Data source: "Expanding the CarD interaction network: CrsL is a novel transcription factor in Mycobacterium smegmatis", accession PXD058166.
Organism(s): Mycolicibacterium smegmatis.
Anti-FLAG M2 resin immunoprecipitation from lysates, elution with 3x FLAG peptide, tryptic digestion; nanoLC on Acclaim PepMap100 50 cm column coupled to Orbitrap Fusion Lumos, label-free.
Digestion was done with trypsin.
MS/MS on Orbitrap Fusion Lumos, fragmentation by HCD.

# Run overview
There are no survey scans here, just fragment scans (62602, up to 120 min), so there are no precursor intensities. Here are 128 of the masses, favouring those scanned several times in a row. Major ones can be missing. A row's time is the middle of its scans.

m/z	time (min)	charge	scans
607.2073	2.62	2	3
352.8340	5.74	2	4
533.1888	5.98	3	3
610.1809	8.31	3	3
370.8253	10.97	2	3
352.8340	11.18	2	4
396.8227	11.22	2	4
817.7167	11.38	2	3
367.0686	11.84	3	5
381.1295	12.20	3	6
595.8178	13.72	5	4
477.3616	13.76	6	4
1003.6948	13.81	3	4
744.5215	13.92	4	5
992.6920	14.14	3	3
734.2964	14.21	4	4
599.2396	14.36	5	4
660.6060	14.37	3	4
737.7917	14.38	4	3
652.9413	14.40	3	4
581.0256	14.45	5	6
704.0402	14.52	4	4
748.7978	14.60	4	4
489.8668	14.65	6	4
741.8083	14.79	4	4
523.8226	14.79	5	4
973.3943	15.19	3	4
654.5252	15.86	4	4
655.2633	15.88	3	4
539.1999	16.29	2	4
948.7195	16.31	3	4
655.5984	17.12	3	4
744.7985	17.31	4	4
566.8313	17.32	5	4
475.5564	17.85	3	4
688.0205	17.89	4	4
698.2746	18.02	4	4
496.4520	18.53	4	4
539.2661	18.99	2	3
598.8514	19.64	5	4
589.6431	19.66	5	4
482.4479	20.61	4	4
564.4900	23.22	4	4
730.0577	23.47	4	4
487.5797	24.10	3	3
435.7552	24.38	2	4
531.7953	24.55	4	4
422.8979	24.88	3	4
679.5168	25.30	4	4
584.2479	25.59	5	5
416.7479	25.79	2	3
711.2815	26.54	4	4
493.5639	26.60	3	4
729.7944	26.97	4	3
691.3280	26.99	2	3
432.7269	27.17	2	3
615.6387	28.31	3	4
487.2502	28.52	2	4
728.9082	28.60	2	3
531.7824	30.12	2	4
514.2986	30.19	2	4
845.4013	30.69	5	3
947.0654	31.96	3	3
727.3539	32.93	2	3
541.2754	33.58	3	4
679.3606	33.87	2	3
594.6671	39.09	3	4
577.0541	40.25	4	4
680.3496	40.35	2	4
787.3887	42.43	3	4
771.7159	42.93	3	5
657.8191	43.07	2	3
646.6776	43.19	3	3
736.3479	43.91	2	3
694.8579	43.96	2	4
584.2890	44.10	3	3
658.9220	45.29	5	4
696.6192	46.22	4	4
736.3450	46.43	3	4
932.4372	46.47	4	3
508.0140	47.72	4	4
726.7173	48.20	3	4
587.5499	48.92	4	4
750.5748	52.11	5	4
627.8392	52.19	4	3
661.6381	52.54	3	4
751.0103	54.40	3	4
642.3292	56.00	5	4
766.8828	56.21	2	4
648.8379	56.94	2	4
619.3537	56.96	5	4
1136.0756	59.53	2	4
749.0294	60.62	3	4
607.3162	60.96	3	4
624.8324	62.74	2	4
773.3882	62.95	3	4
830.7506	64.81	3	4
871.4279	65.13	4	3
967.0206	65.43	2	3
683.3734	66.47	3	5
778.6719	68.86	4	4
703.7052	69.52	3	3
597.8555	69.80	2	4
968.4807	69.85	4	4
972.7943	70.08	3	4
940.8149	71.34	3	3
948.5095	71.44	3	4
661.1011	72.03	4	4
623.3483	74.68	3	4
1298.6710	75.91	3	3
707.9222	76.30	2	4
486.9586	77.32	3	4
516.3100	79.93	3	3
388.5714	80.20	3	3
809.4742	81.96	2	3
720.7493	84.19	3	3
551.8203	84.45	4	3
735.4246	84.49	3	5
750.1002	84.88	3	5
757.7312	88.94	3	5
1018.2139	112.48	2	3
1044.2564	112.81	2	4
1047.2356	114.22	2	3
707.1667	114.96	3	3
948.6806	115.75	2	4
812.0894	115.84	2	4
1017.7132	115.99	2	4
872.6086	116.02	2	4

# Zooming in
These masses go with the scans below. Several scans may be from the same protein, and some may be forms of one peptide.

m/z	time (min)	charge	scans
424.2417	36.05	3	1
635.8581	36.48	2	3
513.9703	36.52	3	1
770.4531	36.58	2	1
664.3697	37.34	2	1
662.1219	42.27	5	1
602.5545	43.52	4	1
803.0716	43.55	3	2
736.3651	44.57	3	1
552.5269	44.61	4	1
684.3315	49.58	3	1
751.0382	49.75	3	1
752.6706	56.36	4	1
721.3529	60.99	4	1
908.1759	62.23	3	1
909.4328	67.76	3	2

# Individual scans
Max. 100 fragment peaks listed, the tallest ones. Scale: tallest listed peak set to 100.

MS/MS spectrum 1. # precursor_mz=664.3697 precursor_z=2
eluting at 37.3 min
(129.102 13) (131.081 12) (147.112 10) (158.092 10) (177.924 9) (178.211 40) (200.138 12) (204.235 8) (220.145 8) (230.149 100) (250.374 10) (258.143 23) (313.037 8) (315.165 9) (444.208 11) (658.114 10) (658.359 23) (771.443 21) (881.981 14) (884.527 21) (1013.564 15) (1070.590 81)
Assignment: (+57.02)-TVGELIQNQIR
Posterior probability: 0.60
Other candidates: another sequence or form (confidence 0.40)
What each peak is: a1 (131.081), y1-NH3 (158.092), a2 (230.149), b2 (258.143), b3 (315.165), b4 (444.208), y5 (658.359), y6 (771.443), y7 (884.527), y8 (1013.564), y9 (1070.590)

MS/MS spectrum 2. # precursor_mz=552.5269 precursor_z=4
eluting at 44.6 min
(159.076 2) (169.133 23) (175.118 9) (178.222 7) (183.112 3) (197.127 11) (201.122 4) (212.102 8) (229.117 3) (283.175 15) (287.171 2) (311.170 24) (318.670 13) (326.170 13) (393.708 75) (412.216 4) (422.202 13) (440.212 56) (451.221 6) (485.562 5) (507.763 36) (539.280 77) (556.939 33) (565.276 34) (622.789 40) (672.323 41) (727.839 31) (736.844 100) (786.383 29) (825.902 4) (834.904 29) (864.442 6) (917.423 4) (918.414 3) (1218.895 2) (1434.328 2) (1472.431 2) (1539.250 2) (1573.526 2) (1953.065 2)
Assignment: PGGVEVPVEVDDIDHFGNRR
Posterior probability: 0.99
Other candidates: none close
What each peak is: VP-CO internal (169.133), y1 (175.118), VP internal (197.127), VE-CO internal (201.122), b3 (212.102), VE internal (229.117), a4 (283.175), b4 (311.170), EVP internal (326.170), y6(2+) (393.708), a5 (412.216), b5-H2O (422.202), b5 (440.212), y7(2+) (451.221), y8(2+) (507.763), b6 (539.280), y14(3+) (556.939), y9(2+) (565.276), y10(2+) (622.789), y11(2+) (672.323), y12-H2O(2+) (727.839), y12(2+) (736.844), y13(2+) (786.383), y14-H2O(2+) (825.902), y14(2+) (834.904), b9 (864.442)

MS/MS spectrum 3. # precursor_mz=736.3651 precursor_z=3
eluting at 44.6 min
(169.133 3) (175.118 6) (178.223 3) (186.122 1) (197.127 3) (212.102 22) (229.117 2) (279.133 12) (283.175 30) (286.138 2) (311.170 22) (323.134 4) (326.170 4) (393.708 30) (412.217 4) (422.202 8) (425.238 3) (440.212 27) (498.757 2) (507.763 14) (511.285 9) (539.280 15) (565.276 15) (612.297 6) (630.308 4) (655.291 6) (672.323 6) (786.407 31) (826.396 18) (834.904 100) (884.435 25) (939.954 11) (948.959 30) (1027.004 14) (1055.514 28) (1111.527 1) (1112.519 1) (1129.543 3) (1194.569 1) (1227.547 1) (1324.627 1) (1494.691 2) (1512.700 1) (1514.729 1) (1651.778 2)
Same neutral mass as scan 2, in a different charge state and at about the same time. The peaks in common include that scan's b5, b6, y1, y6(2+), y8(2+), y9(2+), y11(2+) and y14(2+).
Assignment: PGGVEVPVEVDDIDHFGNRR
Posterior probability: 0.99
Other candidates: none close
What each peak is: VP-CO internal (169.133), y1 (175.118), VP internal (197.127), b3 (212.102), VE internal (229.117), a4 (283.175), GVE internal (286.138), b4 (311.170), EVP internal (326.170), y6(2+) (393.708), a5 (412.217), b5-H2O (422.202), VEVP internal (425.238), b5 (440.212), y8-H2O(2+) (498.757), y8(2+) (507.763), a6 (511.285), b6 (539.280), y9(2+) (565.276), PVEVDD internal (655.291), y11(2+) (672.323), y6 (786.407), y14-NH3(2+) (826.396), y14(2+) (834.904), y15(2+) (884.435), y16-H2O(2+) (939.954), y16(2+) (948.959), y18(2+) (1027.004), y19(2+) (1055.514), y9-H2O (1111.527), y9-NH3 (1112.519), y9 (1129.543), y10-NH3 (1227.547), y14-NH3 (1651.778)

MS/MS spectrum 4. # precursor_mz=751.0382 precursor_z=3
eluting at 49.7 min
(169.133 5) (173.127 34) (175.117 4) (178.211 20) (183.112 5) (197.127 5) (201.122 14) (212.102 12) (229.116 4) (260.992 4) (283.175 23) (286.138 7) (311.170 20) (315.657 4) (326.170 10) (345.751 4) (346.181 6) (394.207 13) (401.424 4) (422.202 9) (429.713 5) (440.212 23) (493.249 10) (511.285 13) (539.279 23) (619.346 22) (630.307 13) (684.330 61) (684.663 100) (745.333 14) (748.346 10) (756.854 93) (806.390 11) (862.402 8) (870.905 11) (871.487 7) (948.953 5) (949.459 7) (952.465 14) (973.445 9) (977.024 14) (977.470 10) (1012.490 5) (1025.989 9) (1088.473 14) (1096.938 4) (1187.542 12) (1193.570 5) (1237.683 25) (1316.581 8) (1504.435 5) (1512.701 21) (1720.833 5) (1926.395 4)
Assignment: TVPGGVEVPVEVDDIDHFGNR
Posterior probability: 0.99
Other candidates: none close
What each peak is: VP-CO internal (169.133), a2 (173.127), y1 (175.117), b2-H2O (183.112), VP internal (197.127), b2 (201.122), PGG internal (212.102), VE internal (229.116), GVE internal (286.138), VPGG internal (311.170), y5(2+) (315.657), EVP internal (326.170), y3 (346.181), b5-H2O (394.207), y7(2+) (429.713), PGGVE internal (440.212), y4 (493.249), b6 (511.285), PGGVEV internal (539.279), y5 (630.307), y19(3+) (684.330), y19(3+) iso1 (684.663), y6 (745.333), y13-NH3(2+) (748.346), y13(2+) (756.854), y14(2+) (806.390), y15-NH3(2+) (862.402), y15(2+) (870.905), y17(2+) (948.953), y17(2+) iso1 (949.459), y8 (973.445), y18(2+) (977.470), y19(2+) (1025.989), y9 (1088.473), y10 (1187.542), y11 (1316.581), y13 (1512.701)

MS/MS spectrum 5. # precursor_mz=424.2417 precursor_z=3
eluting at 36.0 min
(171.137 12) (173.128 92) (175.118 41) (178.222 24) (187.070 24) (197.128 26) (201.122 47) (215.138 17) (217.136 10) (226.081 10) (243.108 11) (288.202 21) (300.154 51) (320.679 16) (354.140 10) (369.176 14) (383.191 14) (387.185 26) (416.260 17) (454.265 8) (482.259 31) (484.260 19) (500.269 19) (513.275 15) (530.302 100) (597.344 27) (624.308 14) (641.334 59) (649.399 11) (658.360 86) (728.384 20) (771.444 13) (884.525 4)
Assignment: TVGELIQNQIR
Posterior probability: 0.99
Other candidates: none close
What each peak is: a2 (173.128), y1 (175.118), GE internal (187.070), b2 (201.122), QN internal (243.108), y2 (288.202), GEL internal (300.154), b4-H2O (369.176), b4 (387.185), y3 (416.260), b5-H2O (482.259), b5 (500.269), y4-NH3 (513.275), y4 (530.302), y5-NH3 (641.334), y5 (658.360), y6 (771.444), y7 (884.525)

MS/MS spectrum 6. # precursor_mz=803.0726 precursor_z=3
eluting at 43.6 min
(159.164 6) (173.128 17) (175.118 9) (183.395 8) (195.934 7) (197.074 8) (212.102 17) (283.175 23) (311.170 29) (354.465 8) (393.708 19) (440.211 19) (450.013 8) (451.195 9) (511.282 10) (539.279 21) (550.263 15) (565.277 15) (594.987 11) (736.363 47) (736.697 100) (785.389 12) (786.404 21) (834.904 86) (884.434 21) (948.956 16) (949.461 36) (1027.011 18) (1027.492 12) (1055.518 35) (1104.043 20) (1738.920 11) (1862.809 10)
Against scan 4, this peptide measures about 156.10 Da heavier. Shared peaks include that scan's b6 and y1. Moved by the same mass, divided by the ion's charge: scan 4's y5 to 786.404 (y6 here), y5(2+) to 393.708 (y6(2+) here), y13(2+) to 834.904 (y14(2+) here), y14(2+) to 884.434 (y15(2+) here), y15(2+) to 948.956 (y16(2+) here).
Assignment: TVPGGVEVPVEVDDIDHFGNRR
Posterior probability: 0.90
Other candidates: none close
What each peak is: a2 (173.128), y1 (175.118), PGG internal (212.102), VPGG internal (311.170), y6(2+) (393.708), PGGVE internal (440.211), b6 (511.282), PGGVEV internal (539.279), y9(2+) (565.277), y20(3+) (736.363), y20(3+) iso1 (736.697), y6 (786.404), y14(2+) (834.904), y15(2+) (884.434), y16(2+) (948.956), y18(2+) (1027.011), y19(2+) (1055.518), y20(2+) (1104.043)

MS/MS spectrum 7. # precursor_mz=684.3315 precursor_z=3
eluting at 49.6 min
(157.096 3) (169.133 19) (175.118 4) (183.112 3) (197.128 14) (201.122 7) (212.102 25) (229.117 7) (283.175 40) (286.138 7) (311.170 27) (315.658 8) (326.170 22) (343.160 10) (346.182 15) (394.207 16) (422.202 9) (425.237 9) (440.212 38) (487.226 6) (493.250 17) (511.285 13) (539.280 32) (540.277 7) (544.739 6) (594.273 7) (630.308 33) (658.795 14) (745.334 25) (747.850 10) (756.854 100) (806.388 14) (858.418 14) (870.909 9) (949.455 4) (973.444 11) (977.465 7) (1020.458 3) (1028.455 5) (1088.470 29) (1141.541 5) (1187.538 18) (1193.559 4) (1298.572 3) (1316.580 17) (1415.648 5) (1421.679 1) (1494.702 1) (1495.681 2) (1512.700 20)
Relative to scan 3, the neutral mass is about 156.10 Da lighter. Recurring here: scan 3's b3, b4, b5, b6 and y1. Shifted by that mass, divided by the ion's charge: scan 3's y6 to 630.308 (y5 here), y6(2+) to 315.658 (y5(2+) here), y9 to 973.444 (y8 here), y9(2+) to 487.226 (y8(2+) here), y11(2+) to 594.273 (y10(2+) here).
Assignment: PGGVEVPVEVDDIDHFGNR
Posterior probability: 0.99
Other candidates: none close
What each peak is: GV internal (157.096), VP-CO internal (169.133), y1 (175.118), VP internal (197.128), VE-CO internal (201.122), b3 (212.102), VE internal (229.117), a4 (283.175), GVE internal (286.138), b4 (311.170), y5(2+) (315.658), EVP internal (326.170), GGVE internal (343.160), y3 (346.182), b5-H2O (422.202), VEVP internal (425.237), b5 (440.212), y8(2+) (487.226), y4 (493.250), a6 (511.285), b6 (539.280), y9(2+) (544.739), y10(2+) (594.273), y5 (630.308), y11(2+) (658.795), y6 (745.334), y13-H2O(2+) (747.850), y13(2+) (756.854), y14(2+) (806.388), y7 (858.418), y15(2+) (870.909), y8 (973.444), y18(2+) (977.465), y9 (1088.470), y10 (1187.538), b12 (1193.559), y11-H2O (1298.572), y11 (1316.580), y12 (1415.648), b14 (1421.679), y13-H2O (1494.702), y13-NH3 (1495.681), y13 (1512.700)

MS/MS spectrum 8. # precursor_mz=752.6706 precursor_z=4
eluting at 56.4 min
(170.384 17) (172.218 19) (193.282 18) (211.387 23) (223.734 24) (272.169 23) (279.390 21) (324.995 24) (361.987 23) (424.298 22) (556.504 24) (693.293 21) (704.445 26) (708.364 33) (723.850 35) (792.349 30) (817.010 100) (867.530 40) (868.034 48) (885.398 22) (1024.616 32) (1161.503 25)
Assignment: ERMTTQDVEAITPQTLINIRPVVAAIK
Posterior probability: 0.60
Other candidates: another sequence or form (confidence 0.40)
What each peak is: y13(2+) (704.445), y15(2+) (817.010), y16(2+) (867.530), y16(2+) iso1 (868.034), b10 (1161.503)

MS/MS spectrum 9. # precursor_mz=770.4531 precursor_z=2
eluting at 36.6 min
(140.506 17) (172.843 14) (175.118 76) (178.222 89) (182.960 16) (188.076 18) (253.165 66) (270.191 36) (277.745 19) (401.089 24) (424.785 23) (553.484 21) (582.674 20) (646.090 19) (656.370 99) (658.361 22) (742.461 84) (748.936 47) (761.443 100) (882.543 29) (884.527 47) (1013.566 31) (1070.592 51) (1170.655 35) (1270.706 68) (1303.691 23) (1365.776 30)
Against scan 5, this peptide measures about 269.19 Da heavier. Shared peaks include that scan's y1, y5 and y7. Moved by the same mass: that scan's b4 to 656.370 (b6 here).
Assignment: LRTVGELIQNQIR
Posterior probability: 0.99
Other candidates: none close
What each peak is: y1 (175.118), b2-NH3 (253.165), b2 (270.191), b6 (656.370), y5 (658.361), precursor-H2O(2+) (761.443), b8 (882.543), y7 (884.527), y8 (1013.566), y9 (1070.592), y11 (1270.706), b12 (1365.776)

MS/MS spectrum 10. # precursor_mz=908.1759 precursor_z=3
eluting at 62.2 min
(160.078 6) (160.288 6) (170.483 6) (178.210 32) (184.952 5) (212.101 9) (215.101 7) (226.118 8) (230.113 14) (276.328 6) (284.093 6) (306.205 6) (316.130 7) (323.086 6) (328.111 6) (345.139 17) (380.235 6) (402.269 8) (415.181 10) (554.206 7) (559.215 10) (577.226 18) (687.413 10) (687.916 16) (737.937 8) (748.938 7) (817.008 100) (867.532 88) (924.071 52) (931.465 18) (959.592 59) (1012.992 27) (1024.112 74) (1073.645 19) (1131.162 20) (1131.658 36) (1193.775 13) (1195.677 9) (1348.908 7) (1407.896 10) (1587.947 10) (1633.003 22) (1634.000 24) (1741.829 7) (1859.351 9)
Assignment: MTTQDVEAITPQTLINIRPVVAAIK
Posterior probability: 0.90
Other candidates: none close
What each peak is: TQ-H2O internal (212.101), DV internal (215.101), PQ internal (226.118), TQ internal (230.113), b3-H2O (316.130), TQD internal (345.139), y4 (402.269), DVEA internal (415.181), b5-H2O (559.215), b5 (577.226), y15(2+) (817.008), y16(2+) (867.532), y17(2+) (924.071), y18(2+) (959.592), y19(2+) (1024.112), y20(2+) (1073.645), y21(2+) (1131.162), y21(2+) iso1 (1131.658), y11 (1193.775), y13 (1407.896), y15 (1633.003), y15 iso1 (1634.000)

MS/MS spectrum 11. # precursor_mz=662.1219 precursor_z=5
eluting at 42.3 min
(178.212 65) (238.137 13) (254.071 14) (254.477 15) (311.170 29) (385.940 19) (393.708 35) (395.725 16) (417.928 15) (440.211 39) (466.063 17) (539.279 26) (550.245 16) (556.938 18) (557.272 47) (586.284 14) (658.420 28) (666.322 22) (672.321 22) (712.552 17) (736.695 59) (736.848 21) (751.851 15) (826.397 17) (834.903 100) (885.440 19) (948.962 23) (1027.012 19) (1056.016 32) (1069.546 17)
Compared with scan 6, the neutral mass is about 899.38 Da heavier. The peaks in common include scan 6's y6(2+), y14(2+), y16(2+) and y18(2+).
Assignment: LHEGQTSM(+15.99)TVPGGVEVPVEVDDIDHFGNRR
Posterior probability: 0.60
Other candidates: another sequence or form (confidence 0.40)
What each peak is: VPGG internal (311.170), y6(2+) (393.708), PGGVE internal (440.211), PGGVEV internal (539.279), y14(3+) (556.938), y27(5+) (586.284), b6 (666.322), y11(2+) (672.321), y12(2+) (736.848), y14-NH3(2+) (826.397), y14(2+) (834.903), y16(2+) (948.962), y18(2+) (1027.012)

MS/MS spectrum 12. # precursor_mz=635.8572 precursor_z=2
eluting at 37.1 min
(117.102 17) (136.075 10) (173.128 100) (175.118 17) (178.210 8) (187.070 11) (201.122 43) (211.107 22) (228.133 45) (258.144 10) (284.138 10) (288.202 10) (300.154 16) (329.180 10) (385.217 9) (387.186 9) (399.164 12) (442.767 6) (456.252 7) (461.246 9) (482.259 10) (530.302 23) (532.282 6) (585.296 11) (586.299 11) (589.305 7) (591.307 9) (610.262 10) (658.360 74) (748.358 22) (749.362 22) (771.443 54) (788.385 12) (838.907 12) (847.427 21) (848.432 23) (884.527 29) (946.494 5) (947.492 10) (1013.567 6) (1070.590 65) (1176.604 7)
The same neutral mass as scan 5, at another charge. The peaks in common include that scan's b2, b4, y1, y2, y4, y5, y6 and y7.
Assignment: TVGELIQNQIR
Posterior probability: 0.99
Other candidates: none close
What each peak is: a2 (173.128), y1 (175.118), GE internal (187.070), b2 (201.122), b3 (258.144), y2 (288.202), GEL internal (300.154), b4 (387.186), y7(2+) (442.767), b5-H2O (482.259), y4 (530.302), y5 (658.360), y6 (771.443), y7 (884.527), y8 (1013.567), y9 (1070.590)

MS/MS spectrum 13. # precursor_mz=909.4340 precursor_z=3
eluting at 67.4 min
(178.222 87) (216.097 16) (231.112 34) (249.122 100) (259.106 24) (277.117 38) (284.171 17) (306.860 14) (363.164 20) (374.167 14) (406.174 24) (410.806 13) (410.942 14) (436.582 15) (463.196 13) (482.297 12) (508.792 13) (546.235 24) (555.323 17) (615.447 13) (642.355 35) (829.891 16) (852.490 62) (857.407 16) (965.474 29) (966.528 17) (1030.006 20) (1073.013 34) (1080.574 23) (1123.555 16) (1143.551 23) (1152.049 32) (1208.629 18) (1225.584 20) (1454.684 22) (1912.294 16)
Assignment: EFFGTSQLSQFMDQNNPLSGLTHK
Posterior probability: 0.99
Other candidates: none close
What each peak is: SQ internal (216.097), a2 (249.122), b2-H2O (259.106), b2 (277.117), y2 (284.171), SQF internal (363.164), GTSQ internal (374.167), b3-H2O (406.174), b4-H2O (463.196), y5 (555.323), y6 (642.355), y8 (852.490), y17(2+) (965.474), y9 (966.528), y19(2+) (1073.013), y10 (1080.574), y20(2+) (1123.555), y21-NH3(2+) (1143.551), y21(2+) (1152.049), y11 (1208.629), y22(2+) (1225.584), y13 (1454.684)

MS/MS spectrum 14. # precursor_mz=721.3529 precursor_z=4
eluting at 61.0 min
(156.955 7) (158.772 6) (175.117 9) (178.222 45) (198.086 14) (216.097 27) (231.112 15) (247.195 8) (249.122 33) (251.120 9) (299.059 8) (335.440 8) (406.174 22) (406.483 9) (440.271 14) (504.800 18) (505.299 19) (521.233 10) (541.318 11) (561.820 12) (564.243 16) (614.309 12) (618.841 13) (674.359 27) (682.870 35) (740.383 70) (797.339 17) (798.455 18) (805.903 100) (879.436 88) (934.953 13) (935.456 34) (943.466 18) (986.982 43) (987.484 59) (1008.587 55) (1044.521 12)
Compared with scan 13, the neutral mass is about 156.10 Da heavier. Moved by the same mass: that scan's y2 to 440.271 (y3 here), y6 to 798.455 (y7 here), y8 to 1008.587 (y9 here).
Assignment: EFFGTSQLSQFMDQNNPLSGLTHKR
Posterior probability: 0.99
Other candidates: none close
What each peak is: y1 (175.117), SQ-H2O internal (198.086), SQ internal (216.097), a2 (249.122), b3-H2O (406.174), y3 (440.271), y9(2+) (504.800), y9(2+) iso1 (505.299), y4 (541.318), y10(2+) (561.820), b5-H2O (564.243), y11(2+) (618.841), y12-NH3(2+) (674.359), y12(2+) (682.870), y13(2+) (740.383), b7 (797.339), y7 (798.455), y14(2+) (805.903), y15(2+) (879.436), y16-NH3(2+) (934.953), y16(2+) (943.466), y17(2+) (986.982), y17(2+) iso1 (987.484), y9 (1008.587)

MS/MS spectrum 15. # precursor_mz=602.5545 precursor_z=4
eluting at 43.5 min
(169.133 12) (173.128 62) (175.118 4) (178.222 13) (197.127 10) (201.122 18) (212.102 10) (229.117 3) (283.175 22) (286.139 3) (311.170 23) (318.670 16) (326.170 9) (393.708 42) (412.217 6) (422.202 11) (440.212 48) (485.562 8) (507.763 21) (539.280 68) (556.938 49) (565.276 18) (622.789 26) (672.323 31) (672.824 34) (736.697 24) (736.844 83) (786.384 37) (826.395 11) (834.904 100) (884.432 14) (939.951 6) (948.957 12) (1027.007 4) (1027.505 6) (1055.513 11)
Same neutral mass as scan 6, in a different charge state and at about the same time. The peaks in common include scan 6's y1, y6(2+), y9(2+), y14(2+), y15(2+), y16(2+), y18(2+) and y19(2+).
Assignment: TVPGGVEVPVEVDDIDHFGNRR
Posterior probability: 0.99
Other candidates: none close
What each peak is: VP-CO internal (169.133), a2 (173.128), y1 (175.118), VP internal (197.127), b2 (201.122), PGG internal (212.102), VE internal (229.117), GVE internal (286.139), VPGG internal (311.170), EVP internal (326.170), y6(2+) (393.708), b5 (412.217), PGGVE internal (440.212), y8(2+) (507.763), PGGVEV internal (539.280), y14(3+) (556.938), y9(2+) (565.276), y10(2+) (622.789), y11(2+) (672.323), y11(2+) iso1 (672.824), y12(2+) (736.844), y13(2+) (786.384), y14-NH3(2+) (826.395), y14(2+) (834.904), y15(2+) (884.432), y16-H2O(2+) (939.951), y16(2+) (948.957), y18(2+) (1027.007), y18(2+) iso1 (1027.505), y19(2+) (1055.513)

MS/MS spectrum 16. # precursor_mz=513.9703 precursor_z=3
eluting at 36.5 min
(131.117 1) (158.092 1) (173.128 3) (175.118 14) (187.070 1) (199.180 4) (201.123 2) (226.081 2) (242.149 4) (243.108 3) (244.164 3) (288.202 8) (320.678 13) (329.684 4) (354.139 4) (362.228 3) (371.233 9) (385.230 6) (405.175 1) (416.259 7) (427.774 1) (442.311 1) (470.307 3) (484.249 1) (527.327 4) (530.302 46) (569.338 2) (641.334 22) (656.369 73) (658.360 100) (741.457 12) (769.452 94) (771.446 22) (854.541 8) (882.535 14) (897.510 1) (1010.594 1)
The same neutral mass as scan 9, in a different charge state and at about the same time. Shared peaks include scan 9's b6, b8, y1 and y5.
Assignment: LRTVGELIQNQIR
Posterior probability: 0.99
Other candidates: none close
What each peak is: y1-NH3 (158.092), TV-CO internal (173.128), y1 (175.118), GE internal (187.070), TV internal (201.123), IQ internal (242.149), QN internal (243.108), y2 (288.202), y5(2+) (329.684), b7(2+) (385.230), y3 (416.259), a4 (442.311), b4 (470.307), IQNQ internal (484.249), b5 (527.327), y4 (530.302), y5-NH3 (641.334), b6 (656.369), y5 (658.360), a7 (741.457), b7 (769.452), y6 (771.446), a8 (854.541), b8 (882.535), b9 (1010.594)

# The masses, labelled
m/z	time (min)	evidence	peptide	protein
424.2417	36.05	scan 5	TVGELIQNQIR	rpoB
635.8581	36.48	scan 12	TVGELIQNQIR	rpoB
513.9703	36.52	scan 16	LRTVGELIQNQIR	rpoB
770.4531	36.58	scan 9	LRTVGELIQNQIR	rpoB
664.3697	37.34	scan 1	(+57.02)-TVGELIQNQIR (uncertain)	rpoB, if the peptide is right
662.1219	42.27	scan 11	LHEGQTSM(+15.99)TVPGGVEVPVEVDDIDHFGNRR (uncertain)	rpoB, if the peptide is right
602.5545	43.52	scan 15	TVPGGVEVPVEVDDIDHFGNRR	rpoB
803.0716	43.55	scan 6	TVPGGVEVPVEVDDIDHFGNRR	rpoB
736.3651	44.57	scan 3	PGGVEVPVEVDDIDHFGNRR	rpoB
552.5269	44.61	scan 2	PGGVEVPVEVDDIDHFGNRR	rpoB
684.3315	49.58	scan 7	PGGVEVPVEVDDIDHFGNR	rpoB
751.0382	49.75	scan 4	TVPGGVEVPVEVDDIDHFGNR	rpoB
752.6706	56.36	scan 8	ERMTTQDVEAITPQTLINIRPVVAAIK (uncertain)	rpoB, if the peptide is right
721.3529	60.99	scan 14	EFFGTSQLSQFMDQNNPLSGLTHKR	rpoB
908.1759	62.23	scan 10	MTTQDVEAITPQTLINIRPVVAAIK	rpoB
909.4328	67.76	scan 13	EFFGTSQLSQFMDQNNPLSGLTHK	rpoB

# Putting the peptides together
- Scans 2, 3, 4, 5, 6, 7, 9, 10, 12, 13, 14, 15 and 16: 9 peptides of DNA-directed RNA polymerase subunit beta (rpoB, P60281). These scans cover residues 347-381 and 395-444 of its 1169 residues. Scans 1, 8 and 11 may belong here too.